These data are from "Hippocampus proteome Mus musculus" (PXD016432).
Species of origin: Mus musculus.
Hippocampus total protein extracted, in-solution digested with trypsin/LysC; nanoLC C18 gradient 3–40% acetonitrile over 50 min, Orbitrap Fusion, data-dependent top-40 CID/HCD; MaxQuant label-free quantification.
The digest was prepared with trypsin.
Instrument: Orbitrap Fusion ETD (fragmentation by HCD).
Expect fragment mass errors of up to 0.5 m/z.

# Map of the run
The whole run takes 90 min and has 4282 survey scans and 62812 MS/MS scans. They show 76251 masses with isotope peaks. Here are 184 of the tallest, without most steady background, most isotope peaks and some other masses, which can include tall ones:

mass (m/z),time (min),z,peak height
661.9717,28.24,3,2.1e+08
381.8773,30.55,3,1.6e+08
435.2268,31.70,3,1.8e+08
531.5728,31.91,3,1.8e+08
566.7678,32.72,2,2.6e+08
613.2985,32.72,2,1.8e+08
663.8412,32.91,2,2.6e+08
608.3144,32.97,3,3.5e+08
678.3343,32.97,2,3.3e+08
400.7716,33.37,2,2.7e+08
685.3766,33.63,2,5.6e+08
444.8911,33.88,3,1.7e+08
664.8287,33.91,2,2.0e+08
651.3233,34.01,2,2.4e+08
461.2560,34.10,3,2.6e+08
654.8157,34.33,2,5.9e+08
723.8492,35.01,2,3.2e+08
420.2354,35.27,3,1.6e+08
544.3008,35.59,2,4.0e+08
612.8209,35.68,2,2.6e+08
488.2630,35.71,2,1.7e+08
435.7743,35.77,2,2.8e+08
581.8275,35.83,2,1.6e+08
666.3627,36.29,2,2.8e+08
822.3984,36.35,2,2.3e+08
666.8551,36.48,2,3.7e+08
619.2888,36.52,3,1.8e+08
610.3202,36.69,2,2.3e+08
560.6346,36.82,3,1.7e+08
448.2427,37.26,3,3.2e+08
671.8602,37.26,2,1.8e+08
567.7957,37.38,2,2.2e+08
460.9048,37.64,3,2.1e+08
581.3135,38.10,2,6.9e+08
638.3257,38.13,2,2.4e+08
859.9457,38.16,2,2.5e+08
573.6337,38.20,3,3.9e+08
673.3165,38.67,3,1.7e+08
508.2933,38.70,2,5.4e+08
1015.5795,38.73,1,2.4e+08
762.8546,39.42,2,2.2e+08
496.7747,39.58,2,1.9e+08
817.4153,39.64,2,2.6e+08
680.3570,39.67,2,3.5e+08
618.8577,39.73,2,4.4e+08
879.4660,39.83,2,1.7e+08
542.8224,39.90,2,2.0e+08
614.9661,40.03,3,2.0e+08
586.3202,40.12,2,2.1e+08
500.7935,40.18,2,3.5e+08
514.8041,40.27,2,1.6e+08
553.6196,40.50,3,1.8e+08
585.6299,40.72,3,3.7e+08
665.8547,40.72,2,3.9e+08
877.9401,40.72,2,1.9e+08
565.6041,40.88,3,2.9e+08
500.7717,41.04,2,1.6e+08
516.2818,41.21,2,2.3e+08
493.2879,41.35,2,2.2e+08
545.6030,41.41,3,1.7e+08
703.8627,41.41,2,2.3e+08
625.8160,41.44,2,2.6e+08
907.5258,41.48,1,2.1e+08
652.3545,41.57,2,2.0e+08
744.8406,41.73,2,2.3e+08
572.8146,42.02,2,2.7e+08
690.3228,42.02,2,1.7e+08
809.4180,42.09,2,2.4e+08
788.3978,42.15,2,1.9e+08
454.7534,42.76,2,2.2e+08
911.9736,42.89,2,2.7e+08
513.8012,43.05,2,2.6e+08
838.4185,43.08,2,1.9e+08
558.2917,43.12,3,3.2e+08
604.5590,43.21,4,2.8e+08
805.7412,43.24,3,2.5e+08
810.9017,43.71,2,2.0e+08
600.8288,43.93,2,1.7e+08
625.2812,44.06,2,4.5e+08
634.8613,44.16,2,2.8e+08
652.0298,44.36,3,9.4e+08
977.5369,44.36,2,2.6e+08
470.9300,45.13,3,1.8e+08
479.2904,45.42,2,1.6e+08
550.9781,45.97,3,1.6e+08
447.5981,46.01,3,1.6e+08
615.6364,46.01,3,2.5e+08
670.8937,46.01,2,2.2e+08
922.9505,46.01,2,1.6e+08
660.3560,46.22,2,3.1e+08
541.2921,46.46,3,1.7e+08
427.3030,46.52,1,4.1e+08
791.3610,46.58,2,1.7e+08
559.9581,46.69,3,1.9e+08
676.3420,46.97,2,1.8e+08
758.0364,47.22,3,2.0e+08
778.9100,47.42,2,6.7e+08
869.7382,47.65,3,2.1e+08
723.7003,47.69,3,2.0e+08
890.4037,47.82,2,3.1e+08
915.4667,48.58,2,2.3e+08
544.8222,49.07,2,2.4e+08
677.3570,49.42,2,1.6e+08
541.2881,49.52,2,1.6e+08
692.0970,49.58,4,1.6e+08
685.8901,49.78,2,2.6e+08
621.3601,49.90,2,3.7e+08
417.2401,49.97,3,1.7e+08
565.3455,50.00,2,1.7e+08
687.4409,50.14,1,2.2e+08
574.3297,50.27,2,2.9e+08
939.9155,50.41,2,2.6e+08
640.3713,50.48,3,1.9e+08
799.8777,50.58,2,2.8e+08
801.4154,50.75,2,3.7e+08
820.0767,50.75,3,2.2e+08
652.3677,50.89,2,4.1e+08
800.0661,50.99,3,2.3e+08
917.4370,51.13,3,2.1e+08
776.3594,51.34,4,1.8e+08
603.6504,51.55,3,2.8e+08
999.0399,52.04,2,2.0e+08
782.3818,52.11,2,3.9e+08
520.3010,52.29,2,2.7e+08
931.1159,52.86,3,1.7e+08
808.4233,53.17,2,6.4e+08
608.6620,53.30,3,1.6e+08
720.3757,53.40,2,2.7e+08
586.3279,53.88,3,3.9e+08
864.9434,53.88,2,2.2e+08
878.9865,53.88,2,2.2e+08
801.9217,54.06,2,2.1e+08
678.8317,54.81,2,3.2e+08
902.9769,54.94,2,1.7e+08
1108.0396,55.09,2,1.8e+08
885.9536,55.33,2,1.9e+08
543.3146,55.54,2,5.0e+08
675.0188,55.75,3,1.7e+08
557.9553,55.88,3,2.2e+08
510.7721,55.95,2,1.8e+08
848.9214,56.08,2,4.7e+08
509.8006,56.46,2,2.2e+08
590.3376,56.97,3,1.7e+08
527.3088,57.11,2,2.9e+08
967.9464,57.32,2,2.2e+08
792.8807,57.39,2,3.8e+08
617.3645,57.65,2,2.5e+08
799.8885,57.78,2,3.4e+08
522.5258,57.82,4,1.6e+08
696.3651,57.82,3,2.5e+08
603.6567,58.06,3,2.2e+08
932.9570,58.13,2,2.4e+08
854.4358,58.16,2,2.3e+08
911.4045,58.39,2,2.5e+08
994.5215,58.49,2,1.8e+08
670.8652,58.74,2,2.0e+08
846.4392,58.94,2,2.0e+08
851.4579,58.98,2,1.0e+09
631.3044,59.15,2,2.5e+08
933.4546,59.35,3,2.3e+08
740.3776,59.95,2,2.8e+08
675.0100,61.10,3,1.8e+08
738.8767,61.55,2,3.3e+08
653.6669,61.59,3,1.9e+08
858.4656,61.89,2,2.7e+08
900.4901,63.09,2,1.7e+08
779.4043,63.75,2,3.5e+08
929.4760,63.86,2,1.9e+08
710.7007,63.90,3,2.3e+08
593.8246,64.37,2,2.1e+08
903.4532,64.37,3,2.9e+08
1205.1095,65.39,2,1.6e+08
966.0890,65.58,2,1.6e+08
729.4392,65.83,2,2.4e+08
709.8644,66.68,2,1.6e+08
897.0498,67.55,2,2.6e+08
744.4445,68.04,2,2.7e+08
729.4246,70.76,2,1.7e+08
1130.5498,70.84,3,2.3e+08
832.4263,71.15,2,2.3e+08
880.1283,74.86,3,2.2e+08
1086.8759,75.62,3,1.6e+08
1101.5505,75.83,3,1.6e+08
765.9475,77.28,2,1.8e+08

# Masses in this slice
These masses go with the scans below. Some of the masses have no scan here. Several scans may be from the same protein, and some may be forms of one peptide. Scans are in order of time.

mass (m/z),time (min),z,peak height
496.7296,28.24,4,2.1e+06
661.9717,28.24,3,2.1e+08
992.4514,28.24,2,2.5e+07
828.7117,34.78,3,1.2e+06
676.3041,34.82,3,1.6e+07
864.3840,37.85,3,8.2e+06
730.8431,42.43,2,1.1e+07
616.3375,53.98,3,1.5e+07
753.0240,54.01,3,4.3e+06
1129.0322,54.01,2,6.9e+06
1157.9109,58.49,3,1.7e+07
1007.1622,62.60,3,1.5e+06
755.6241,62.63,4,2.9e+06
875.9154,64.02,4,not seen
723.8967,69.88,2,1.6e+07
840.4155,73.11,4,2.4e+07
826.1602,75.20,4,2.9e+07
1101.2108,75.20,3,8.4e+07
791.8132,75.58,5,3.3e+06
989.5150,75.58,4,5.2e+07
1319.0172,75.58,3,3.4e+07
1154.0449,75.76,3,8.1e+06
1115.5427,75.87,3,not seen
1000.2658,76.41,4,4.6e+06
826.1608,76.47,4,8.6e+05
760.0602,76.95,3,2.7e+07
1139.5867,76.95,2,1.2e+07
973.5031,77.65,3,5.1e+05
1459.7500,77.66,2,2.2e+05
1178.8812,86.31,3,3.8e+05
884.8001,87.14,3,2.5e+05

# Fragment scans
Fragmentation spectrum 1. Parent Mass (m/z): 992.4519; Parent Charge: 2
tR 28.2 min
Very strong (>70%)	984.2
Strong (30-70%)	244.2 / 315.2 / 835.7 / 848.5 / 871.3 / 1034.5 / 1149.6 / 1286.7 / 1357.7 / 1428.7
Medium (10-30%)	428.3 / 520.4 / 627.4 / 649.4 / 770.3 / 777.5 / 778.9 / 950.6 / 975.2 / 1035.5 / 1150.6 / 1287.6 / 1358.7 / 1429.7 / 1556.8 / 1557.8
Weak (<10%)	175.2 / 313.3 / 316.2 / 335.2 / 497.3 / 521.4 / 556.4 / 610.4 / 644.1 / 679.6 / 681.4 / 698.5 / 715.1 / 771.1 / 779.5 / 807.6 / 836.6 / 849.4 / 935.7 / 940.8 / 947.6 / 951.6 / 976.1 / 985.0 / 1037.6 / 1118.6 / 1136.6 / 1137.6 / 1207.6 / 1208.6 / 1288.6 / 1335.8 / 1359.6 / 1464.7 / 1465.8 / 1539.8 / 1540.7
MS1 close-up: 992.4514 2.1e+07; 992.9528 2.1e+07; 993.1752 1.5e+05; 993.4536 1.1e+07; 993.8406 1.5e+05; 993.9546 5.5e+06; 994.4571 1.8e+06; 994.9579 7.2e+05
Potential peptides:
  NEAIQAAHDSVAQEGQC[Carbamidomethyl]R, confident, 99%
From: Ubiquitin carboxyl-terminal hydrolase isozyme L1 (Uchl1, Q9R0P9)
Assigned peaks: 315.2 = b(3); 1286.7 = y(11); 1149.6 = y(10); 1357.7 = y(12); 835.7 = y(15)++ or b(8); 1034.5 = y(9); 871.3 = y(16)++; 244.2 = b(2); 1428.7 = y(13); 848.5 = y(7); 1287.6 = y(11) M+1; 520.4 = y(4); 1358.7 = y(12) M+1; 1556.8 = y(14); 428.3 = b(4); 1150.6 = y(10) M+1; 1429.7 = y(13) M+1; 1035.5 = y(9) M+1; 778.9 = y(14)++; 950.6 = b(9); 777.5 = y(6); 1557.8 = y(14) M+1; 627.4 = b(6); 649.4 = y(5); 1136.6 = b(11); 644.1 = y(11)++; 947.6 = y(8); 715.1 = y(13)++; 698.5 = b(7); 1539.8 = y(14)-NH3; 849.4 = y(7) M+1; 1037.6 = b(10); 610.4 = b(6)-NH3; 935.7 = y(17)++; 1207.6 = b(12); 1464.7 = b(14); 556.4 = b(5); 807.6 = a(8); 681.4 = b(7)-NH3; 1118.6 = b(11)-H2O; 951.6 = b(9) M+1; 1335.8 = b(13); 679.6 = y(12)++; 1465.8 = b(14) M+1; 521.4 = y(4) M+1; 1540.7 = y(14)-NH3 M+1; 1137.6 = b(11) M+1; 175.2 = y(1); 335.2 = y(2); 1208.6 = b(12) M+1

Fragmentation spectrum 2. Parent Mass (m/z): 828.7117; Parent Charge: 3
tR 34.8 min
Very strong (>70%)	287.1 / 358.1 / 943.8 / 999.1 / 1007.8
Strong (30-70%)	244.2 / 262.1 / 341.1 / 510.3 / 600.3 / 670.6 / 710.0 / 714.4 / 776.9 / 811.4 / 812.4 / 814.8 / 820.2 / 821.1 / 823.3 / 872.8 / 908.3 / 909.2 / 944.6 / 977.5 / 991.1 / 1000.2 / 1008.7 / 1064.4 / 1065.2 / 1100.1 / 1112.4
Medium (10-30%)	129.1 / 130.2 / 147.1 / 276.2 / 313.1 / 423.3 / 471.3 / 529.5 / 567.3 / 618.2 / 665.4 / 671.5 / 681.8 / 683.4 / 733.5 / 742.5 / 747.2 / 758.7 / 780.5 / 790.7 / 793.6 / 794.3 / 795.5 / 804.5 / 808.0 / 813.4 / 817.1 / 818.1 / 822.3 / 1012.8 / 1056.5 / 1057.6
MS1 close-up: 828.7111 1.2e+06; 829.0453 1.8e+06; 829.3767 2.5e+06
Potential peptides:
  [Carbamyl]-NEAIQAAHDSVAQEGQC[Carbamidomethyl]RVDDK, unlikely, 35%
From: Ubiquitin carboxyl-terminal hydrolase isozyme L1 (Uchl1, Q9R0P9), if the peptide is right
Assigned peaks: 358.1 = b(3); 943.8 = y(17)++; 287.1 = b(2); 1007.8 = y(18)++; 908.3 = y(16)++; 1064.4 = y(19)++; 872.8 = y(15)++; 670.6 = b(18)+++; 262.1 = y(2); 710.0 = y(19)+++; 977.5 = y(8); 341.1 = b(3)-NH3; 1112.4 = b(20)++; 147.1 = y(1); 733.5 = y(20)+++; 471.3 = b(4); 129.1 = y(1)-H2O

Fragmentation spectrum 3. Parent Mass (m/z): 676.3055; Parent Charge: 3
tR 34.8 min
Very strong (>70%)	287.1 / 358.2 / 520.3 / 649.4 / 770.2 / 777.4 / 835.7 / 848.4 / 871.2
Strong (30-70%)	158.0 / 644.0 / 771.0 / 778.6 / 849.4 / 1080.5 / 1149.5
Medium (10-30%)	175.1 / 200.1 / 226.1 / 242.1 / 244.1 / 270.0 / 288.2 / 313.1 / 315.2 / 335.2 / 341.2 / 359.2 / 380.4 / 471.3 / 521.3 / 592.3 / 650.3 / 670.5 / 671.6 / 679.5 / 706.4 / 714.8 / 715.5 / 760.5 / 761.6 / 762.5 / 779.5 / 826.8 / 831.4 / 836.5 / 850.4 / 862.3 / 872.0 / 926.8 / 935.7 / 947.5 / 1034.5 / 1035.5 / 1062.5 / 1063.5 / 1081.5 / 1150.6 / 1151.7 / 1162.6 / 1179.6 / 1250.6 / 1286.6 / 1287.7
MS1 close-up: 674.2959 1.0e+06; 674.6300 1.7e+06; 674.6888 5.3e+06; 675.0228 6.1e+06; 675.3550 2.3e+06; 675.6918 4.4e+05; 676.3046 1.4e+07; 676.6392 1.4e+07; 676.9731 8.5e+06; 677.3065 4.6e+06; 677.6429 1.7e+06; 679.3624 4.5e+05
Relative to scan 1, the neutral mass is about 43.01 Da heavier. The peaks in common include that scan's y(9), y(10), y(11), y(11)++, y(12)++, y(13)++, y(16)++ and y(17)++. Moved by the same mass: scan 1's b(2) to 287.1, b(3) to 358.2, b(4) to 471.3, b(10) to 1080.5, b(11) to 1179.6.
Potential peptides:
  [Carbamyl]-NEAIQAAHDSVAQEGQC[Carbamidomethyl]R, likely, 75%
From: Ubiquitin carboxyl-terminal hydrolase isozyme L1 (Uchl1, Q9R0P9), if the peptide is right
Assigned peaks: 520.3 = y(4); 848.4 = y(7); 649.4 = y(5); 287.1 = b(2); 777.4 = y(6); 358.2 = b(3); 835.7 = y(15)++; 871.2 = y(16)++; 158.0 = b(1); 849.4 = y(7) M+1; 644.0 = y(11)++; 1080.5 = b(10); 1149.5 = y(10); 341.2 = b(3)-NH3; 935.7 = y(17)++; 1062.5 = b(10)-H2O; 1034.5 = y(9); 650.3 = y(5) M+1; 521.3 = y(4) M+1; 1150.6 = y(10) M+1; 1063.5 = b(10)-H2O M+1; 1286.6 = y(11); 714.8 = y(13)++; 175.1 = y(1); 679.5 = y(12)++; 1081.5 = b(10) M+1; 1179.6 = b(11); 471.3 = b(4); 335.2 = y(2); 947.5 = y(8); 1035.5 = y(9) M+1; 831.4 = y(7)-NH3; 1250.6 = b(12); 359.2 = b(3) M+1; 1287.7 = y(11) M+1

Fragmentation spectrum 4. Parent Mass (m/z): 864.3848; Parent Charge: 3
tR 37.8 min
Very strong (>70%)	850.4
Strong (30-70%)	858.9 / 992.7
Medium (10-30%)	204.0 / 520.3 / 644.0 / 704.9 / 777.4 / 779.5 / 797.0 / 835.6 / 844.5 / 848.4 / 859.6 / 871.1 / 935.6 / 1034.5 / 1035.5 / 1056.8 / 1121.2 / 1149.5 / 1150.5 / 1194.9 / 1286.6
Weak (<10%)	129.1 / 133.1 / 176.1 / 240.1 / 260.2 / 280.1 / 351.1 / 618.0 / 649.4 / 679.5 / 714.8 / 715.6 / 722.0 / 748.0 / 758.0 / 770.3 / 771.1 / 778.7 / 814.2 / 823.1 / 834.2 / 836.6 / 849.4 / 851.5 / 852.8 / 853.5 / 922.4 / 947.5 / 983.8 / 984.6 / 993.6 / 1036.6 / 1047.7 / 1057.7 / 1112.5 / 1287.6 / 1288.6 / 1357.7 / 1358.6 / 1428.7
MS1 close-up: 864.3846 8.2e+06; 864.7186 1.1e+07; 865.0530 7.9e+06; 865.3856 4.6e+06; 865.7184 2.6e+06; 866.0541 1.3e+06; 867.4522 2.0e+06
Relative to scan 1, this peptide measures about 607.24 Da heavier. Shared peaks include scan 1's y(11), y(11)++, y(12), y(12)++, y(13), y(13)++, y(16)++ and y(17)++. Moved by the same mass: that scan's b(3) to 922.4 (b(7) here).
Potential peptides:
  [Carbamyl]-C[Carbamidomethyl]FEKNEAIQAAHDSVAQEGQC[Carbamidomethyl]R, probable, 90%
From: Ubiquitin carboxyl-terminal hydrolase isozyme L1 (Uchl1, Q9R0P9)
Assigned peaks: 858.9 = precursor-H2O+++; 992.7 = y(18)++; 644.0 = y(11)++; 848.4 = y(7); 1149.5 = y(10); 1034.5 = y(9); 1056.8 = y(19)++; 1121.2 = y(20)++; 204.0 = b(1); 1286.6 = y(11); 797.0 = y(21)+++; 1194.9 = y(21)++; 779.5 = b(13)++; 1150.5 = y(10) M+1; 777.4 = y(6); 520.3 = y(4); 835.6 = y(15)++; 935.6 = y(17)++; 871.1 = y(16)++; 679.5 = y(12)++; 351.1 = b(2); 849.4 = y(7) M+1; 947.5 = y(8); 649.4 = y(5); 722.0 = b(12)++; 176.1 = a(1); 1428.7 = y(13); 823.1 = b(14)++; 1357.7 = y(12); 714.8 = y(13)++; 922.4 = b(7); 1047.7 = y(19)-H2O++; 1358.6 = y(12) M+1

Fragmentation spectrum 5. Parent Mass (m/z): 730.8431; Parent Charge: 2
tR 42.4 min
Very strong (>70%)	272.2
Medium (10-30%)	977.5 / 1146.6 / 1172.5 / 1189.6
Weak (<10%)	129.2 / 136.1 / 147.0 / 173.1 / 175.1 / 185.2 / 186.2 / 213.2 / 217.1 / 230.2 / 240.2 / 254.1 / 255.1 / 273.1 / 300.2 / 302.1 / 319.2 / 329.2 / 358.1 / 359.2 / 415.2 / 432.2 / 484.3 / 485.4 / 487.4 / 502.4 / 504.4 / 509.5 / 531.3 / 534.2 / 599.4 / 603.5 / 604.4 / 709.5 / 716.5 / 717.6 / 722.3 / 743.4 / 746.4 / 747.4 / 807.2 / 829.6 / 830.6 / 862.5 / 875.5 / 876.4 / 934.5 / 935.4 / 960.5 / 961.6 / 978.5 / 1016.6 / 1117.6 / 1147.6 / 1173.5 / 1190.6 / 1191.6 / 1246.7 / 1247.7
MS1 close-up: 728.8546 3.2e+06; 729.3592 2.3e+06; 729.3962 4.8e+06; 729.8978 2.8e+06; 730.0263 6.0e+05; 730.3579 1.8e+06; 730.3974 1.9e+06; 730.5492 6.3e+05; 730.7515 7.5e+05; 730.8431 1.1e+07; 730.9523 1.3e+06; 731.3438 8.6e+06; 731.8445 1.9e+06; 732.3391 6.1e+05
Potential peptides:
  [Carbamyl]-LTADFRDDPDPR, likely, 80%
From: Aspartate aminotransferase, cytoplasmic (Got1, P05201), if the peptide is right
Assigned peaks: 272.2 = y(2); 1189.6 = b(10); 977.5 = b(8); 1172.5 = b(10)-NH3; 1190.6 = b(10) M+1; 175.1 = y(1); 960.5 = b(8)-NH3; 484.3 = y(4); 978.5 = b(8) M+1; 1173.5 = b(10)-NH3 M+1; 255.1 = y(2)-NH3; 747.4 = b(6); 129.2 = a(1); 254.1 = y(2)-H2O; 961.6 = b(8)-NH3 M+1; 485.4 = y(4) M+1

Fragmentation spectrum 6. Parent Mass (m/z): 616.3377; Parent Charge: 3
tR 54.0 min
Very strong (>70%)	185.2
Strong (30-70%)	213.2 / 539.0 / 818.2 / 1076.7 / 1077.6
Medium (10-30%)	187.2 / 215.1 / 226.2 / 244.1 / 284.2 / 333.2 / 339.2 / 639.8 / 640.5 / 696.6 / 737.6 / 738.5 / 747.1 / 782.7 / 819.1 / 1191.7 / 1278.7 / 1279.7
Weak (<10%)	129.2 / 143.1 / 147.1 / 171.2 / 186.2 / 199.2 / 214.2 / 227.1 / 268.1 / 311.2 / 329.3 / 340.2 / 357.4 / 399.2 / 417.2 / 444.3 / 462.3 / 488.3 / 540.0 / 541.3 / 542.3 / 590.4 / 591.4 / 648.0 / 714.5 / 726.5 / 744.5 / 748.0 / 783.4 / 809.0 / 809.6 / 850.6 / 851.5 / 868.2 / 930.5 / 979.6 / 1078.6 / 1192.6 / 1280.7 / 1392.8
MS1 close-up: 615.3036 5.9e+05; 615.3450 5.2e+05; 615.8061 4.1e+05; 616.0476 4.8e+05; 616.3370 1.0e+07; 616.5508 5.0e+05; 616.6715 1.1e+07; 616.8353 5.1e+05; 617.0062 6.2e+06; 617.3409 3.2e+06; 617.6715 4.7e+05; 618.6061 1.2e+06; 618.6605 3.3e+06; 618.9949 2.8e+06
Potential peptides:
  IVAATLSDPELFKEWK, confident, 99%
From: Aspartate aminotransferase, cytoplasmic (Got1, P05201)
Assigned peaks: 185.2 = a(2); 1076.7 = y(8); 213.2 = b(2); 539.0 = y(8)++; 1077.6 = y(8) M+1; 818.2 = y(14)++; 1278.7 = y(10); 747.1 = y(12)++; 1279.7 = y(10) M+1; 696.6 = y(11)++; 333.2 = y(2); 284.2 = b(3); 737.6 = y(5); 1191.7 = y(9); 782.7 = y(13)++; 639.8 = y(10)++; 590.4 = y(4); 1192.6 = y(9) M+1; 850.6 = y(6); 147.1 = y(1); 129.2 = y(1)-H2O; 444.3 = y(3)-H2O; 462.3 = y(3); 809.0 = y(14)-H2O++; 851.5 = y(6) M+1

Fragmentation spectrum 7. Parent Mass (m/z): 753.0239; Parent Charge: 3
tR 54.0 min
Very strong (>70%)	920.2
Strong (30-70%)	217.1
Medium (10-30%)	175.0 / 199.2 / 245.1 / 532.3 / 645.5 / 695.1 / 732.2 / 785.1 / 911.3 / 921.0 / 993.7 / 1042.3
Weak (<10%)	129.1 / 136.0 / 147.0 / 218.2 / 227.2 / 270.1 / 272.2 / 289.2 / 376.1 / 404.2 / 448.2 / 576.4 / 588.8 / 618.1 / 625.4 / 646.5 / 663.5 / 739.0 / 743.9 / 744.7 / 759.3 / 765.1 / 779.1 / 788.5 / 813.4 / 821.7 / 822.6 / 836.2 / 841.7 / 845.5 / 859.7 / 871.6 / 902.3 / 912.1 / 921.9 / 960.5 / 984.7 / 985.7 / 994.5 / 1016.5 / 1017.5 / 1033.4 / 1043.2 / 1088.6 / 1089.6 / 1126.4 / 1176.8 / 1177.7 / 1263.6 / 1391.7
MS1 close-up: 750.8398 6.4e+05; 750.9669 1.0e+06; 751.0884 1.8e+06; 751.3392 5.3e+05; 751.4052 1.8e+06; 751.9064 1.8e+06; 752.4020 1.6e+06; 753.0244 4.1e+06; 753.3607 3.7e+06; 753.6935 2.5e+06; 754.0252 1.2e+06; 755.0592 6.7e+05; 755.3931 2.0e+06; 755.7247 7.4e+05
Potential peptides:
  [Carbamyl]-MPFPVNHGASSEDSLLQDAAK, probable, 85%
From: Ubiquitin carboxyl-terminal hydrolase isozyme L1 (Uchl1, Q9R0P9)
Assigned peaks: 920.2 = y(18)++; 993.7 = y(19)++; 1042.3 = y(20)++; 645.5 = y(6); 911.3 = y(18)-H2O++; 695.1 = y(20)+++; 532.3 = y(5); 175.0 = b(1); 845.5 = y(8); 960.5 = y(9); 765.1 = y(15)++; 404.2 = y(4); 1391.7 = y(14); 588.8 = y(11)++; 289.2 = y(3); 646.5 = y(6) M+1; 1263.6 = y(12); 871.6 = y(17)++

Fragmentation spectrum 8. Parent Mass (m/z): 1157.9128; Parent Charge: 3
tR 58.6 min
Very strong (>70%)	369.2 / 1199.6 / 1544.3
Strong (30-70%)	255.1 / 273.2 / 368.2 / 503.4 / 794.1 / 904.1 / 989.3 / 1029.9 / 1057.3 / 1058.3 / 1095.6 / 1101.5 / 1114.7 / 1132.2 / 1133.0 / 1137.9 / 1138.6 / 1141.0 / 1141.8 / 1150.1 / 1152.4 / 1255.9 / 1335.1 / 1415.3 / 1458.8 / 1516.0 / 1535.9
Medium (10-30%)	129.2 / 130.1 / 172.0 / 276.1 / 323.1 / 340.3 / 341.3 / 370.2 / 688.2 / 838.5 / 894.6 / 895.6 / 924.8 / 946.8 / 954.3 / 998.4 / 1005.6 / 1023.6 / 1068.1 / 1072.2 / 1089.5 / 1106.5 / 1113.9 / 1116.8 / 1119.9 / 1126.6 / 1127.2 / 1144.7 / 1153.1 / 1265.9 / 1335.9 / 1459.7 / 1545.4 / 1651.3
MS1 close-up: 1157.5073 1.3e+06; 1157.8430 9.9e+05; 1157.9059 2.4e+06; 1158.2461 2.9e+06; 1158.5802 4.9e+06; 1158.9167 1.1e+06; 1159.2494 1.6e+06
Potential peptides:
  [Carbamyl]-QTIGNSC[Carbamidomethyl]GTIGLIHAVANNQDKLEFEDGSVLK, possible, 40%
From: Ubiquitin carboxyl-terminal hydrolase isozyme L1 (Uchl1, Q9R0P9), if the peptide is right
Assigned peaks: 369.2 = b(3)-NH3; 1199.6 = y(22)++; 255.1 = b(2)-H2O; 273.2 = b(2); 1152.4 = precursor-H2O+++; 1029.9 = y(29)+++; 368.2 = b(3)-H2O; 1335.1 = y(25)++; 989.3 = y(18)++; 503.4 = y(5); 1255.9 = y(23)++; 904.1 = y(16)++; 129.2 = y(1)-H2O; 894.6 = y(8); 172.0 = b(1); 1113.9 = y(20)++; 1005.6 = y(9)-H2O; 1023.6 = y(9); 370.2 = b(3)-NH3 M+1

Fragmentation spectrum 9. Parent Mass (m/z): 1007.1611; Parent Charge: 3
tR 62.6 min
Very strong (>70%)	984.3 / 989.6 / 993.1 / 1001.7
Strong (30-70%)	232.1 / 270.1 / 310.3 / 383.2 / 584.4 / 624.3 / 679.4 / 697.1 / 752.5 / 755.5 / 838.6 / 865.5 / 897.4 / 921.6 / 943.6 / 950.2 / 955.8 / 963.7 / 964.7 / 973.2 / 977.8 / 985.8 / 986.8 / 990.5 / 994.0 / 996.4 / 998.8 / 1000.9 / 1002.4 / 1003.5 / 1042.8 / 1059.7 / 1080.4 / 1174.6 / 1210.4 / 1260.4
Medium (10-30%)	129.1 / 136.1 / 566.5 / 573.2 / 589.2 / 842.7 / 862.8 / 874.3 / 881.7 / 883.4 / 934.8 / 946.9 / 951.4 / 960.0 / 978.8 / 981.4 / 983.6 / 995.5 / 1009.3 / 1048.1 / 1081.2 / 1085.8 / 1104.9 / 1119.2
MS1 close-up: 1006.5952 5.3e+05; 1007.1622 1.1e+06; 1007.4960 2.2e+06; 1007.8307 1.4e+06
Potential peptides:
  [Carbamyl]-VDDKVNFHFILFNNVDGHLYELDGR, possible, 55%
  VDDK[Carbamyl]VNFHFILFNNVDGHLYELDGR, unlikely, 5%
From: Ubiquitin carboxyl-terminal hydrolase isozyme L1 (Uchl1, Q9R0P9), if the peptide is right
Assigned peaks (best match): 1174.6 = y(10); 232.1 = y(2); 921.6 = y(23)+++; 1080.4 = y(18)++; 752.5 = y(6); 865.5 = y(7); 1059.7 = y(9); 1260.4 = y(21)++; 981.4 = b(16)++ or b(8)-NH3; 1009.3 = b(17)++; 960.0 = y(24)+++; 874.3 = b(14)++; 881.7 = y(15)++; 883.4 = y(22)+++; 589.2 = y(5); 136.1 = immonium Y; 573.2 = b(9)++

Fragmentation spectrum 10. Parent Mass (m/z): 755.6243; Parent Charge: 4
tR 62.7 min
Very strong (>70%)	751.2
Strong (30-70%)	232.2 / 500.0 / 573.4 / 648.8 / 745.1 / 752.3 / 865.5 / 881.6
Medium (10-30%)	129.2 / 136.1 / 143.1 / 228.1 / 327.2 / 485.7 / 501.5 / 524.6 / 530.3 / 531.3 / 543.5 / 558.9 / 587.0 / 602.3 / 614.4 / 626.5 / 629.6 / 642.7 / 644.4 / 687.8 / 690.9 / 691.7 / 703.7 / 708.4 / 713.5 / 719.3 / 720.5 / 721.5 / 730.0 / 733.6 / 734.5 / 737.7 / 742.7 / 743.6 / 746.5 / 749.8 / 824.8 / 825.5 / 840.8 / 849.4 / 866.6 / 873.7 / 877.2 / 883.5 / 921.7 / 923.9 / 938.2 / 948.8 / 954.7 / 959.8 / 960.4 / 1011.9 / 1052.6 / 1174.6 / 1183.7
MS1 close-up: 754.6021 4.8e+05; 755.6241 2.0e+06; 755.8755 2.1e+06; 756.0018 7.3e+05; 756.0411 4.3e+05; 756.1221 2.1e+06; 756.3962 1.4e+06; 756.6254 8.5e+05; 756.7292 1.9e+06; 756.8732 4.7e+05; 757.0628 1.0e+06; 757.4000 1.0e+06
Potential peptides:
  [Carbamyl]-VDDKVNFHFILFNNVDGHLYELDGR, possible, 60%
From: Ubiquitin carboxyl-terminal hydrolase isozyme L1 (Uchl1, Q9R0P9), if the peptide is right
Assigned peaks: 500.0 = b(8)++; 881.6 = y(15)++; 232.2 = y(2); 865.5 = y(7); 573.4 = b(9)++; 1011.9 = y(17)++; 938.2 = y(16)++; 143.1 = b(1); 866.6 = y(7) M+1; 1174.6 = y(10); 921.7 = y(23)+++; 824.8 = y(14)++; 734.5 = y(6)-H2O; 840.8 = y(21)+++; 923.9 = b(15)++; 719.3 = b(18)+++; 136.1 = immonium Y; 530.3 = y(9)++; 883.5 = y(22)+++

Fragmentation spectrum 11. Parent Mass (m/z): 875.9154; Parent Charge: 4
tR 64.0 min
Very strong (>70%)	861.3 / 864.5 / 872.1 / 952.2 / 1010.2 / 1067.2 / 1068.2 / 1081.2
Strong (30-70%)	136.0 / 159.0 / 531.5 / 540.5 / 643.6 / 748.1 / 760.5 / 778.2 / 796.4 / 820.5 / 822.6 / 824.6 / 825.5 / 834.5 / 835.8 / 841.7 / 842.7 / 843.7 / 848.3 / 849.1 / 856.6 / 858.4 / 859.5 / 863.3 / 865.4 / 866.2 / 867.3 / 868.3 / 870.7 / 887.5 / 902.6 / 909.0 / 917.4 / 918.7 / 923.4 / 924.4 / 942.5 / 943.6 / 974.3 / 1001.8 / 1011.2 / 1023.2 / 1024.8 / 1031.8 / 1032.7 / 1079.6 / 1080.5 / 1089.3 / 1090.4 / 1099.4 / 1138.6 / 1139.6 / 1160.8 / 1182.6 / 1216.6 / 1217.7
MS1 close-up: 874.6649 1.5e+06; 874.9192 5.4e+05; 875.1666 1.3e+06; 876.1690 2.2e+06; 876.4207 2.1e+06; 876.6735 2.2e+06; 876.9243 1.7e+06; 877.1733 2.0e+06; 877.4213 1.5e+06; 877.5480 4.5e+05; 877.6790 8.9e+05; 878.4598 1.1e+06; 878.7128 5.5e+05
Potential peptides:
  [Carbamidomethyl]-YPIEHGIVTNWDDMEKIWHHTFYNELR, possible, 55%
  YPIEH[Carbamidomethyl]GIVTNWDDMEKIWHHTFYNELR, unlikely, 15%
From: Actin, cytoplasmic 2 (Actg1, P63260) (or a close relative), if the peptide is right
Assigned peaks (best match): 1010.2 = y(15)++; 136.0 = immonium Y; 159.0 = immonium W; 1079.6 = y(8); 867.3 = b(7); 1080.5 = y(8) M+1; 1160.8 = y(17)++; 1216.6 = y(9); 942.5 = y(7)

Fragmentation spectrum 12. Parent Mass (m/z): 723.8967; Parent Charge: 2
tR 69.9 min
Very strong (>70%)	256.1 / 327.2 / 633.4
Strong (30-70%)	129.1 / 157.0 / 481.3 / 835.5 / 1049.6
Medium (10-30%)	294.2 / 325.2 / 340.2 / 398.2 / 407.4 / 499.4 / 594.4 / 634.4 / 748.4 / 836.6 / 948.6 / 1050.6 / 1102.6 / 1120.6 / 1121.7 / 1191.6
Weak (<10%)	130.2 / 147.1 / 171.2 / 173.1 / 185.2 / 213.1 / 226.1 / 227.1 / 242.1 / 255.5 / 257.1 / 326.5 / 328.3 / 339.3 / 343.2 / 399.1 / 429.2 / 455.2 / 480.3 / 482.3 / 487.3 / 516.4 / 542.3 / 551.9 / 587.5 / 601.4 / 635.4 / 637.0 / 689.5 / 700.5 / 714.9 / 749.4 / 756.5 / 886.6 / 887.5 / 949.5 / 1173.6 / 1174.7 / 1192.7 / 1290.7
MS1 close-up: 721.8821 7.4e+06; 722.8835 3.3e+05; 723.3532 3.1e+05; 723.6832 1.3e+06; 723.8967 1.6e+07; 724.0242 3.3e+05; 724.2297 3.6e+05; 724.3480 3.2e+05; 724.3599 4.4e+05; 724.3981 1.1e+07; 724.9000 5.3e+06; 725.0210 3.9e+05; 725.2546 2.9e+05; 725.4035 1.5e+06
Potential peptides:
  [Carbamyl]-IVAATLSDPELFK, probable, 90%
From: Aspartate aminotransferase, cytoplasmic (Got1, P05201)
Assigned peaks: 633.4 = y(5); 327.2 = b(3); 256.1 = b(2); 157.0 = b(1); 835.5 = y(7); 1049.6 = y(9); 481.3 = b(5)-H2O; 129.1 = a(1); 1120.6 = y(10); 948.6 = y(8); 398.2 = b(4); 1191.6 = y(11); 634.4 = y(5) M+1; 748.4 = y(6); 1050.6 = y(9) M+1; 294.2 = y(2); 594.4 = b(6)-H2O; 1121.7 = y(10) M+1; 407.4 = y(3); 836.6 = y(7) M+1; 1102.6 = y(10)-H2O; 499.4 = b(5); 949.5 = y(8) M+1; 1173.6 = y(11)-H2O; 147.1 = y(1); 1192.7 = y(11) M+1; 1290.7 = y(12); 551.9 = y(10)-H2O++; 399.1 = b(4) M+1; 714.9 = precursor-H2O++; 749.4 = y(6) M+1

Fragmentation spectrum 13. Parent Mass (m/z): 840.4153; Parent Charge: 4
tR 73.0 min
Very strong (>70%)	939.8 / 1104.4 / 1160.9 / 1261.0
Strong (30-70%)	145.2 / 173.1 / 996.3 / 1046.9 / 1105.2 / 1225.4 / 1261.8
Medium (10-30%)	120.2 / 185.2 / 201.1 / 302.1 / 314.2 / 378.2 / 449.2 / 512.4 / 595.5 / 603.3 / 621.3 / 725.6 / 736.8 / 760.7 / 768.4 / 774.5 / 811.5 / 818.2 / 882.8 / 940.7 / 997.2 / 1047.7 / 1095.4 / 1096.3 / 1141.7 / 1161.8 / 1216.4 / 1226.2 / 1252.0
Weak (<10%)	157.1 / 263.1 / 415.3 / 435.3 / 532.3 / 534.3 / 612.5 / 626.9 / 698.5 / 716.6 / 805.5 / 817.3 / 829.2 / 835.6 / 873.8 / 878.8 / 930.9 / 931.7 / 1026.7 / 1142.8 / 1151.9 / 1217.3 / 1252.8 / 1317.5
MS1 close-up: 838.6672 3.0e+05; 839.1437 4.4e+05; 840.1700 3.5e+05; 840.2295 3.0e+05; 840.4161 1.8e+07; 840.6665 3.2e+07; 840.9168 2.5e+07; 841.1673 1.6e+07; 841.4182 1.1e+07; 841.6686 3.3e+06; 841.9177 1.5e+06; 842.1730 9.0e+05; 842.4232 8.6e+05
Potential peptides: unidentified

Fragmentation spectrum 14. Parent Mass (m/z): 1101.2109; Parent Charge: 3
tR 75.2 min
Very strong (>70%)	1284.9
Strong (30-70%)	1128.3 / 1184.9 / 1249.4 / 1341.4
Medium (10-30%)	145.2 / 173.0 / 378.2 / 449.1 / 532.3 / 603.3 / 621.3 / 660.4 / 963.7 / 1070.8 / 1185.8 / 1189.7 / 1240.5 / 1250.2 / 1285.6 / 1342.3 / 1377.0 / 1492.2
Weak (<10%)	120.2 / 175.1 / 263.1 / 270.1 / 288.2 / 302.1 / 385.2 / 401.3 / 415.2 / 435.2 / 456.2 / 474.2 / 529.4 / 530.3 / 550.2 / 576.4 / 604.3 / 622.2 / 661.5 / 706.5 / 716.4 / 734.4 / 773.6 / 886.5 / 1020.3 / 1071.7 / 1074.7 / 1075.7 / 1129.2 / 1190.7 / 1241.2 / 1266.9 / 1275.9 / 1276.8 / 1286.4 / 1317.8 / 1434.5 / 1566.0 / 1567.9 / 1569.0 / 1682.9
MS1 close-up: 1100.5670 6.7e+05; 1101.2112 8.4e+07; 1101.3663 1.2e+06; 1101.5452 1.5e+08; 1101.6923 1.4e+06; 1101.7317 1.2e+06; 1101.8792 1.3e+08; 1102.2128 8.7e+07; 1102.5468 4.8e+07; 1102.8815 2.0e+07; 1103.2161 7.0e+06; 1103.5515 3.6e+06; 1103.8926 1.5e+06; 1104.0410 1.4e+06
Potential peptides:
  TAFDDAIAELDTLNEDSYKDSTLIMQLLR, confident, 99%
From: 14-3-3 protein gamma (Ywhag, P61982)
Assigned peaks: 1284.9 = y(22)++; 1184.9 = y(20)++; 1249.4 = y(21)++; 1341.4 = y(23)++; 1128.3 = y(19)++; 1070.8 = y(18)++; 173.0 = b(2); 603.3 = b(6)-H2O; 621.3 = b(6); 660.4 = y(5); 963.7 = y(16)++; 145.2 = a(2); 532.3 = b(5)-H2O; 1492.2 = y(26)++; 1377.0 = y(24)++; 1240.5 = y(21)-H2O++ or y(21)-NH3++; 1189.7 = y(10); 1074.7 = y(9); 1020.3 = y(17)++; 1275.9 = y(22)-H2O++; 550.2 = b(5); 773.6 = y(6); 1434.5 = y(25)++; 1190.7 = y(10) M+1; 435.2 = b(4); 302.1 = b(3)-H2O; 120.2 = immonium F; 734.4 = b(7); 1317.8 = y(11); 529.4 = y(4); 716.4 = b(7)-H2O; 175.1 = y(1); 1567.9 = y(13); 886.5 = y(7); 1682.9 = y(14); 604.3 = b(6)-H2O M+1; 401.3 = y(3); 1075.7 = y(9) M+1; 622.2 = b(6) M+1; 288.2 = y(2); 661.5 = y(5) M+1; 1569.0 = y(13) M+1

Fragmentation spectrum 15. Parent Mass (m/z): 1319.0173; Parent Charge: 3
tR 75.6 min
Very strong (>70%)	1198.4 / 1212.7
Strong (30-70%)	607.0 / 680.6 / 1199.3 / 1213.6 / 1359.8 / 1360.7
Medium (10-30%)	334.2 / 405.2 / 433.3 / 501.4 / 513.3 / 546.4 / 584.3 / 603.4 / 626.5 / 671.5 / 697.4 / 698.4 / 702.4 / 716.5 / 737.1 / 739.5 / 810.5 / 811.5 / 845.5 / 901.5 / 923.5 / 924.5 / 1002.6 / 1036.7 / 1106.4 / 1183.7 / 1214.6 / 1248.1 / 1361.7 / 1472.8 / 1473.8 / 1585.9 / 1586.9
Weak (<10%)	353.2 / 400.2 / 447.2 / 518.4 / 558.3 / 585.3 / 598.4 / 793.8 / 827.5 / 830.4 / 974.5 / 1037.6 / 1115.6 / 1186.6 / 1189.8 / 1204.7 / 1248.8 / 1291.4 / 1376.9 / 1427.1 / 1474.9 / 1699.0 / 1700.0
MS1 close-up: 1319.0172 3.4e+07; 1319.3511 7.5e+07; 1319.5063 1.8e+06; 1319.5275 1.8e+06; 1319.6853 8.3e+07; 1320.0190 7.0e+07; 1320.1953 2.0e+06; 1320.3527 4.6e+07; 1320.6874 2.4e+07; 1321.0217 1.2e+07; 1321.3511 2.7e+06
Potential peptides:
  FADVLGLEEETLGSVPSPAC[Carbamidomethyl]ALLLLFPLTAQHENFR, confident, 99%
From: Ubiquitin carboxyl-terminal hydrolase isozyme L1 (Uchl1, Q9R0P9)
Assigned peaks: 1212.7 = y(10); 1198.4 = y(21)++; 1213.6 = y(10) M+1; 1359.8 = y(11); 607.0 = y(10)++; 1360.7 = y(11) M+1; 680.6 = y(11)++; 334.2 = b(3); 1472.8 = y(12); 1473.8 = y(12) M+1; 1106.4 = y(19)++; 1248.1 = y(22)++; 716.5 = b(7); 1002.6 = y(8); 1585.9 = y(13); 405.2 = a(4); 845.5 = b(8); 546.4 = b(5); 603.4 = b(6); 1586.9 = y(13) M+1; 702.4 = y(5); 737.1 = y(12)++; 433.3 = b(4); 901.5 = y(7); 1291.4 = y(23)++; 830.4 = y(6); 518.4 = a(5); 558.3 = y(9)++; 974.5 = b(9); 1186.6 = b(11)-H2O; 1699.0 = y(14); 827.5 = b(8)-H2O; 1427.1 = y(26)++; 1204.7 = b(11); 1700.0 = y(14) M+1; 1115.6 = y(9)

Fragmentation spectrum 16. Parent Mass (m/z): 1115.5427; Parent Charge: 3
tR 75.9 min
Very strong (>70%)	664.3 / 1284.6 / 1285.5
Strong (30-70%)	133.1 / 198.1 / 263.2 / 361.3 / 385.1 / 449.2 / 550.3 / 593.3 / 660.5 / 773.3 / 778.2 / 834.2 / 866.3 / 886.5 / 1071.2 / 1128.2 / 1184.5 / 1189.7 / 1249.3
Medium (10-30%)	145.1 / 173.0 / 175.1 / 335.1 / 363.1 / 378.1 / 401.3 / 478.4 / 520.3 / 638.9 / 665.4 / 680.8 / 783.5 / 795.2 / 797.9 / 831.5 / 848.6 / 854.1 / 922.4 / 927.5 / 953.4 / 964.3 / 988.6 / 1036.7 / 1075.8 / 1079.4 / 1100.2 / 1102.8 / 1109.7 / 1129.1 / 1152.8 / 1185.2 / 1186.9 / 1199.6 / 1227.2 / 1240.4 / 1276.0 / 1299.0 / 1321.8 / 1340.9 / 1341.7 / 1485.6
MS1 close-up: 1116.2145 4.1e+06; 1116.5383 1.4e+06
Relative to scan 14, the neutral mass is about 43.00 Da heavier. Recurring here: that scan's y(5), y(6), y(7), y(10), y(19)++, y(20)++, y(21)++ and y(22)++. Shifted by that mass: scan 14's b(4) to 478.4, b(5) to 593.3, b(6) to 664.3.
Potential peptides:
  [Carbamyl]-TAFDDAIAELDTLNEDSYKDSTLIMQLLR, probable, 90%
From: 14-3-3 protein gamma (Ywhag, P61982)
Assigned peaks: 664.3 = b(6); 1284.6 = y(22)++; 1249.3 = y(21)++; 593.3 = b(5); 1184.5 = y(20)++; 1128.2 = y(19)++; 198.1 = b(2)-H2O; 660.5 = y(5); 773.3 = y(6); 886.5 = y(7); 1189.7 = y(10); 665.4 = b(6) M+1; 1109.7 = precursor-H2O+++; 363.1 = b(3); 1240.4 = y(21)-H2O++; 401.3 = y(3); 175.1 = y(1); 335.1 = a(3); 478.4 = b(4); 848.6 = b(8); 145.1 = b(1)

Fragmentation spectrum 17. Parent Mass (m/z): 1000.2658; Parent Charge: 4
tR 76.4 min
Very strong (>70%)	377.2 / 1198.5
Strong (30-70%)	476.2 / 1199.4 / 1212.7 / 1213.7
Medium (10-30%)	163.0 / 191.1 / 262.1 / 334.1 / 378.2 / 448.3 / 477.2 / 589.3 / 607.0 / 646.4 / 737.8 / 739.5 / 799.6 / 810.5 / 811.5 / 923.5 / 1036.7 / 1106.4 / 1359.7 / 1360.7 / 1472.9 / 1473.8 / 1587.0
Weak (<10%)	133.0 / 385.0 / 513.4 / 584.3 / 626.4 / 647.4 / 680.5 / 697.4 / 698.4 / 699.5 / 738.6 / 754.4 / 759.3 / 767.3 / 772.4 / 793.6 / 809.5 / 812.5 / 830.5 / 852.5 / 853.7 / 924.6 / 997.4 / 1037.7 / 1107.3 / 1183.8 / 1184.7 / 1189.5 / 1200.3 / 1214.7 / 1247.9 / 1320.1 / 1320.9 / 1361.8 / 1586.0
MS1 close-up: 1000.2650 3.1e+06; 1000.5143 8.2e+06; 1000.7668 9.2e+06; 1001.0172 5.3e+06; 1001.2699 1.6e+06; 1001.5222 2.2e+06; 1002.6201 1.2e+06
Potential peptides:
  [Carbamyl]-FADVLGLEEETLGSVPSPAC[Carbamidomethyl]ALLLLFPLTAQHENFR, possible, 40%
From: Ubiquitin carboxyl-terminal hydrolase isozyme L1 (Uchl1, Q9R0P9), if the peptide is right
Assigned peaks: 1198.5 = y(21)++; 377.2 = b(3); 476.2 = b(4); 1212.7 = y(10); 1213.7 = y(10) M+1; 191.1 = b(1); 1359.7 = y(11); 646.4 = b(6); 1106.4 = y(19)++; 448.3 = a(4); 1472.9 = y(12); 589.3 = b(5); 737.8 = y(19)+++; 262.1 = b(2); 607.0 = y(10)++; 477.2 = b(4) M+1; 1473.8 = y(12) M+1; 378.2 = b(3) M+1; 1586.0 = y(13); 1320.1 = b(25)++ or y(24)++; 680.5 = y(11)++; 647.4 = b(6) M+1; 1247.9 = y(22)++; 759.3 = b(7); 830.5 = y(6)

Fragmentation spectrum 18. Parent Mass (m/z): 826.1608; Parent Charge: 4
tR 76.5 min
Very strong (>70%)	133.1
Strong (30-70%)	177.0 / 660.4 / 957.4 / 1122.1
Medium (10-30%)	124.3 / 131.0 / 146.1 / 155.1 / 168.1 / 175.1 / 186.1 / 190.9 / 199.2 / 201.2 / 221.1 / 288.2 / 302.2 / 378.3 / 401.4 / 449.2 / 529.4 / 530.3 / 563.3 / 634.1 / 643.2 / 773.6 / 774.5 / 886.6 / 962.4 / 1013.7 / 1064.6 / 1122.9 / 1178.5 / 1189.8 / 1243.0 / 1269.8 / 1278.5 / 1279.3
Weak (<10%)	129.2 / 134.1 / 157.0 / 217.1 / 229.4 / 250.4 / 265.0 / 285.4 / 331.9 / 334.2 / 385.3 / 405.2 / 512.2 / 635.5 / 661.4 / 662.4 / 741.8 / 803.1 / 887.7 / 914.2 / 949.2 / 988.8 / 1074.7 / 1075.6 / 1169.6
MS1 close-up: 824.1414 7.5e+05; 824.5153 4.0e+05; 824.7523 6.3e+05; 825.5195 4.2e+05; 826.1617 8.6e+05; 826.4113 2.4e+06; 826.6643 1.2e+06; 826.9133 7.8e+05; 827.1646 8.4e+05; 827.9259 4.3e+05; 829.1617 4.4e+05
Potential peptides:
  [Carbamyl]-AAFDDAIAELDTLSEESYKDSTLIMQLLR, likely, 80%
From: 14-3-3 protein epsilon (Ywhae, P62259), if the peptide is right
Assigned peaks: 1122.1 = y(19)++; 957.4 = y(16)++; 660.4 = y(5); 1243.0 = y(21)++; 1178.5 = y(20)++; 186.1 = b(2); 1278.5 = y(22)++; 634.1 = b(6); 175.1 = y(1); 288.2 = y(2); 563.3 = b(5); 773.6 = y(6); 201.2 = y(3)++; 529.4 = y(4); 1189.8 = y(10); 168.1 = b(2)-H2O; 1013.7 = y(17)++; 886.6 = y(7); 401.4 = y(3); 661.4 = y(5) M+1; 157.0 = y(1)-H2O; 1074.7 = y(9)

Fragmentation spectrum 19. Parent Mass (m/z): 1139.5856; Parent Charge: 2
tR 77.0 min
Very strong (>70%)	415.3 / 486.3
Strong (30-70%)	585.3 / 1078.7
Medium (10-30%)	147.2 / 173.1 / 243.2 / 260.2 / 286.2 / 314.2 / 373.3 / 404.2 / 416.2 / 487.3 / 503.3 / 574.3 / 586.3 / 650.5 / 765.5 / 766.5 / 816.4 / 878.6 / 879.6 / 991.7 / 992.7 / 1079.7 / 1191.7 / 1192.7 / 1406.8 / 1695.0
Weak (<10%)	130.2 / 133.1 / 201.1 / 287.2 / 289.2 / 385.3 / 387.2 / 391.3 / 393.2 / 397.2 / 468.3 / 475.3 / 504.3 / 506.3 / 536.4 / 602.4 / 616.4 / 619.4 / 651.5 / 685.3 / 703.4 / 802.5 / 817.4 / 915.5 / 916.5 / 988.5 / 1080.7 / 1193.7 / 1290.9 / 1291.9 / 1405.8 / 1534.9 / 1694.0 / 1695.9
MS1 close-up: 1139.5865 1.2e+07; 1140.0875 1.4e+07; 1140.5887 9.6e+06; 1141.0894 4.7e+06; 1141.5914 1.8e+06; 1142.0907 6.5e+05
Potential peptides:
  [Carbamyl]-ELEAVC[Carbamidomethyl]QDVLSLLDNYLIK, probable, 90%
From: 14-3-3 protein gamma (Ywhag, P61982)
Assigned peaks: 486.3 = b(4); 415.3 = b(3); 1078.7 = y(9); 585.3 = b(5); 286.2 = b(2); 1079.7 = y(9) M+1; 765.5 = y(6); 878.6 = y(7); 1191.7 = y(10); 487.3 = b(4) M+1; 1192.7 = y(10) M+1; 173.1 = b(1); 243.2 = y(2)-NH3; 416.2 = b(3) M+1; 260.2 = y(2); 650.5 = y(5); 879.6 = y(7) M+1; 373.3 = y(3); 147.2 = y(1); 991.7 = y(8); 586.3 = b(5) M+1; 766.5 = y(6) M+1; 992.7 = y(8) M+1; 1406.8 = y(12) M+1; 1405.8 = y(12); 536.4 = y(4); 1694.0 = y(14); 397.2 = b(3)-H2O; 1290.9 = y(11); 130.2 = y(1)-NH3; 468.3 = b(4)-H2O; 387.2 = a(3); 651.5 = y(5) M+1; 988.5 = b(8); 703.4 = y(12)++

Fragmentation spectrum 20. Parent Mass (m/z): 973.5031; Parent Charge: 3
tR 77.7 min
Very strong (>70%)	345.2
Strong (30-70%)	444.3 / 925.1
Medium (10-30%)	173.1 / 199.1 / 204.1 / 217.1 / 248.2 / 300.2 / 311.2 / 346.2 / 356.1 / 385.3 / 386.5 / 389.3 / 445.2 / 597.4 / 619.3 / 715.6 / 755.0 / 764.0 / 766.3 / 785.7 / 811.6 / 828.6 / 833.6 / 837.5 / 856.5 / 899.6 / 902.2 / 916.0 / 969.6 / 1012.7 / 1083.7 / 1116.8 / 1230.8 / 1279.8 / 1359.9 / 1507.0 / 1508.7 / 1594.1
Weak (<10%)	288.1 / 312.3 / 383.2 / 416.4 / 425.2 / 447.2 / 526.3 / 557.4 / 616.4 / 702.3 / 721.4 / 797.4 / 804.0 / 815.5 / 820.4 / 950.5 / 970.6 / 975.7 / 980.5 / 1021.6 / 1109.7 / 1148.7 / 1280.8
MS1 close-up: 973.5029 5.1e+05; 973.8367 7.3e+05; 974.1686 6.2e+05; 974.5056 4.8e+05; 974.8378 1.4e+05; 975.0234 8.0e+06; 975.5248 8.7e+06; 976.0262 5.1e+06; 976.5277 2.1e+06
Potential peptides:
  TADTPFSLFEGMAGTIYFLADLLVPTK, confident, 99%
From: Glutathione S-transferase LANCL1 (Lancl1, O89112)
Assigned peaks: 345.2 = y(3); 925.1 = b(26)+++; 444.3 = y(4); 811.6 = y(15)++ or b(16)-H2O++; 1279.8 = y(11); 1116.8 = y(10); 902.2 = b(17)++; 833.6 = b(8); 389.3 = b(4); 1508.7 = b(15)-H2O; 173.1 = b(2); 764.0 = b(15)++; 248.2 = y(2); 785.7 = y(7); 445.2 = y(4) M+1; 856.5 = y(8); 969.6 = y(9); 755.0 = b(15)-H2O++; 1280.8 = y(11) M+1; 975.7 = b(18)++; 820.4 = b(16)++; 1109.7 = b(10); 557.4 = y(5); 288.1 = b(3); 980.5 = b(9); 702.3 = b(7)-H2O; 815.5 = b(8)-H2O

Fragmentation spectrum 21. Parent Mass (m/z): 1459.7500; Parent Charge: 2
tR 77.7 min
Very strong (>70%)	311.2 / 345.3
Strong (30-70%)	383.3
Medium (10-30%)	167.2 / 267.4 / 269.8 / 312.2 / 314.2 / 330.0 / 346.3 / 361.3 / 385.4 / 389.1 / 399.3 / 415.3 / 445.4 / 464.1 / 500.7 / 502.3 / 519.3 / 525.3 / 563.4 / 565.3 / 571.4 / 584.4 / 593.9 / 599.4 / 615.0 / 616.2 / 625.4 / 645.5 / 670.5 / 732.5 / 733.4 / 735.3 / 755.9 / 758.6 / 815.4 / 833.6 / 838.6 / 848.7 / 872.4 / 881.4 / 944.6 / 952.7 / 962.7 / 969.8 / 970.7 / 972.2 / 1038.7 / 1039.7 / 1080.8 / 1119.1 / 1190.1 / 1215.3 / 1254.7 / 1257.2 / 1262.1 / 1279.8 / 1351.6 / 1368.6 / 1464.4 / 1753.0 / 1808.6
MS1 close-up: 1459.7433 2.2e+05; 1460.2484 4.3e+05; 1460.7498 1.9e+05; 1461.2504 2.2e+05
The same neutral mass as scan 20, in a different charge state and at about the same time. Shared peaks include that scan's b(4), b(8), y(3) and y(11).
Potential peptides:
  TADTPFSLFEGMAGTIYFLADLLVPTK, probable, 90%
From: Glutathione S-transferase LANCL1 (Lancl1, O89112)
Assigned peaks: 345.3 = y(3); 1368.6 = b(13); 389.1 = b(4); 815.4 = b(8)-H2O; 361.3 = a(4); 670.5 = y(6); 1753.0 = y(16); 833.6 = b(8); 1279.8 = y(11); 969.8 = y(9) or y(18)++; 838.6 = y(8)-H2O

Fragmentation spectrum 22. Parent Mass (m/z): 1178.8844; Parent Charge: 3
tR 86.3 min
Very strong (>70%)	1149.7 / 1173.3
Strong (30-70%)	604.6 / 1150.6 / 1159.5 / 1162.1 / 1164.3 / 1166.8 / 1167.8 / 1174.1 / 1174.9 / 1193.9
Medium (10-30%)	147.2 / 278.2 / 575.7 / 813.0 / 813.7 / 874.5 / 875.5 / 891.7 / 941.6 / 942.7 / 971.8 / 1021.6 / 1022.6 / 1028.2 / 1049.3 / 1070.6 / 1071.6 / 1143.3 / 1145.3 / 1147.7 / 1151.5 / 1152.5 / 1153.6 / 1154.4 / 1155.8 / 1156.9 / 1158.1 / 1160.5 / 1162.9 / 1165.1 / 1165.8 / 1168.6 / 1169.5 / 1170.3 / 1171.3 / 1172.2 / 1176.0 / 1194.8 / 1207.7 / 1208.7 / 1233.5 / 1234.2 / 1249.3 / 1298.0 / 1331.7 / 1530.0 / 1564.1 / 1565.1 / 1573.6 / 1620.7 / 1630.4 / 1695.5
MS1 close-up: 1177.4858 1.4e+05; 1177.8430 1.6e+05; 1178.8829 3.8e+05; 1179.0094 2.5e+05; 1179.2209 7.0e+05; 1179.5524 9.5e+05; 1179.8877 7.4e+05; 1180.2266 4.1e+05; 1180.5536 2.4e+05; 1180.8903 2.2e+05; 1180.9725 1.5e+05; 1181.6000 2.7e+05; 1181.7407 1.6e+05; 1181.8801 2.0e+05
Potential peptides:
  FRC[Carbamidomethyl]PEALFQPSFLGMESC[Carbamidomethyl]GIHETTFNSIMK, probable, 90%
From: Actin, cytoplasmic 2 (Actg1, P63260) (or a close relative)
Assigned peaks: 1173.3 = precursor-H2O+++; 1149.7 = b(9); 1150.6 = b(9) M+1; 1193.9 = y(21)++; 1164.3 = b(20)++; 604.6 = y(10)++; 1207.7 = y(10); 971.8 = y(17)++; 1021.6 = b(8); 278.2 = y(2); 1070.6 = y(9); 1298.0 = b(22)++; 941.6 = y(8); 874.5 = b(7); 1233.5 = b(21)++; 1155.8 = b(20)-H2O++; 1028.2 = y(18)++; 813.0 = y(14)++; 1022.6 = b(8) M+1; 1071.6 = y(9) M+1; 1208.7 = y(10) M+1; 575.7 = b(9)++; 1145.3 = y(20)++; 147.2 = y(1); 875.5 = b(7) M+1; 891.7 = b(15)++

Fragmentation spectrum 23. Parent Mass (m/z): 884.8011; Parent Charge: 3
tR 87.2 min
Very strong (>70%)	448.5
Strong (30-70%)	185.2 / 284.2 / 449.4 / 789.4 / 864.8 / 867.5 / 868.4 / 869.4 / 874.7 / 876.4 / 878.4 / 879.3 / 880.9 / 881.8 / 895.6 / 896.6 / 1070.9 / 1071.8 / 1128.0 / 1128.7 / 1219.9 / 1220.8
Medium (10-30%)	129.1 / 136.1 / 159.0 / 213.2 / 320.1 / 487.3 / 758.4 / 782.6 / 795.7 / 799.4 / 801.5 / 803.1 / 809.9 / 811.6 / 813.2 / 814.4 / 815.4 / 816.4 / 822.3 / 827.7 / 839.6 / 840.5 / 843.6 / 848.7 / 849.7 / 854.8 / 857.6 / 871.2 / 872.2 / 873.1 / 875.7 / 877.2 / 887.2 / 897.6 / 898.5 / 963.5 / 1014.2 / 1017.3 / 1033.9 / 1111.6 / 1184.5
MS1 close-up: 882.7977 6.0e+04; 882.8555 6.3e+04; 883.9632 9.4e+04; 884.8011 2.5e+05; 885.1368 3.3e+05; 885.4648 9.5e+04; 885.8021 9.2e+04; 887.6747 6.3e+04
Potential peptides: no confident match

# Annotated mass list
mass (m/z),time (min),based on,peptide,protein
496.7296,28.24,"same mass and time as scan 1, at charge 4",NEAIQAAHDSVAQEGQC[Carbamidomethyl]R,Uchl1
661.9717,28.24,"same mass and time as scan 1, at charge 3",NEAIQAAHDSVAQEGQC[Carbamidomethyl]R,Uchl1
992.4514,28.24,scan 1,NEAIQAAHDSVAQEGQC[Carbamidomethyl]R,Uchl1
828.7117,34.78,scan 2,[Carbamyl]-NEAIQAAHDSVAQEGQC[Carbamidomethyl]RVDDK (only a guess),"Uchl1, if the peptide is right"
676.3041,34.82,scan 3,[Carbamyl]-NEAIQAAHDSVAQEGQC[Carbamidomethyl]R (uncertain),"Uchl1, if the peptide is right"
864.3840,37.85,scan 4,[Carbamyl]-C[Carbamidomethyl]FEKNEAIQAAHDSVAQEGQC[Carbamidomethyl]R,Uchl1
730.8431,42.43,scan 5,[Carbamyl]-LTADFRDDPDPR (uncertain),"Got1, if the peptide is right"
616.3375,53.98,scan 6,IVAATLSDPELFKEWK,Got1
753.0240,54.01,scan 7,[Carbamyl]-MPFPVNHGASSEDSLLQDAAK,Uchl1
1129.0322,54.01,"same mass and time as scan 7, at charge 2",[Carbamyl]-MPFPVNHGASSEDSLLQDAAK,Uchl1
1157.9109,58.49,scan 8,[Carbamyl]-QTIGNSC[Carbamidomethyl]GTIGLIHAVANNQDKLEFEDGSVLK (only a guess),"Uchl1, if the peptide is right"
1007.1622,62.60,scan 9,[Carbamyl]-VDDKVNFHFILFNNVDGHLYELDGR (uncertain),"Uchl1, if the peptide is right"
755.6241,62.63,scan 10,[Carbamyl]-VDDKVNFHFILFNNVDGHLYELDGR (uncertain),"Uchl1, if the peptide is right"
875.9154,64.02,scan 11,[Carbamidomethyl]-YPIEHGIVTNWDDMEKIWHHTFYNELR (uncertain),"Actg1 (or a close relative), if the peptide is right"
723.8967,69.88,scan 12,[Carbamyl]-IVAATLSDPELFK,Got1
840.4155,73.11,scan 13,unlabelled,-
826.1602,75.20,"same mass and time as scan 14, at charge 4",TAFDDAIAELDTLNEDSYKDSTLIMQLLR,Ywhag
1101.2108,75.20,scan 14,TAFDDAIAELDTLNEDSYKDSTLIMQLLR,Ywhag
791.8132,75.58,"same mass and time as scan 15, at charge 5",FADVLGLEEETLGSVPSPAC[Carbamidomethyl]ALLLLFPLTAQHENFR,Uchl1
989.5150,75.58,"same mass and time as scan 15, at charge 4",FADVLGLEEETLGSVPSPAC[Carbamidomethyl]ALLLLFPLTAQHENFR,Uchl1
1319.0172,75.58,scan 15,FADVLGLEEETLGSVPSPAC[Carbamidomethyl]ALLLLFPLTAQHENFR,Uchl1
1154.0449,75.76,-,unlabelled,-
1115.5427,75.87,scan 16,[Carbamyl]-TAFDDAIAELDTLNEDSYKDSTLIMQLLR,Ywhag
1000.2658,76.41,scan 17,[Carbamyl]-FADVLGLEEETLGSVPSPAC[Carbamidomethyl]ALLLLFPLTAQHENFR (only a guess),"Uchl1, if the peptide is right"
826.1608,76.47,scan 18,[Carbamyl]-AAFDDAIAELDTLSEESYKDSTLIMQLLR (uncertain),"Ywhae, if the peptide is right"
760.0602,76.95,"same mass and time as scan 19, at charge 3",[Carbamyl]-ELEAVC[Carbamidomethyl]QDVLSLLDNYLIK,Ywhag
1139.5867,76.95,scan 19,[Carbamyl]-ELEAVC[Carbamidomethyl]QDVLSLLDNYLIK,Ywhag
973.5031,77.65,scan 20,TADTPFSLFEGMAGTIYFLADLLVPTK,Lancl1
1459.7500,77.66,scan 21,TADTPFSLFEGMAGTIYFLADLLVPTK,Lancl1
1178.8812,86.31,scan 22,FRC[Carbamidomethyl]PEALFQPSFLGMESC[Carbamidomethyl]GIHETTFNSIMK,Actg1 (or a close relative)
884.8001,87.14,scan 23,unlabelled,-

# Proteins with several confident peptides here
- Scans 1, 4, 7 and 15: 4 peptides of Ubiquitin carboxyl-terminal hydrolase isozyme L1 (Uchl1, Q9R0P9). These scans cover residues 28-63, 132-153 and 179-199 of its 223 residues. Scans 2, 3, 8, 9, 10 and 17 may belong here too.
- Scans 6 and 12: 2 peptides of Aspartate aminotransferase, cytoplasmic (Got1, P05201). These scans cover residues 306-321 of its 413 residues. Scan 5 may belong here too.
- Scans 14, 16 and 19: 2 peptides of 14-3-3 protein gamma (Ywhag, P61982). These scans cover residues 92-110 and 199-227 of its 247 residues.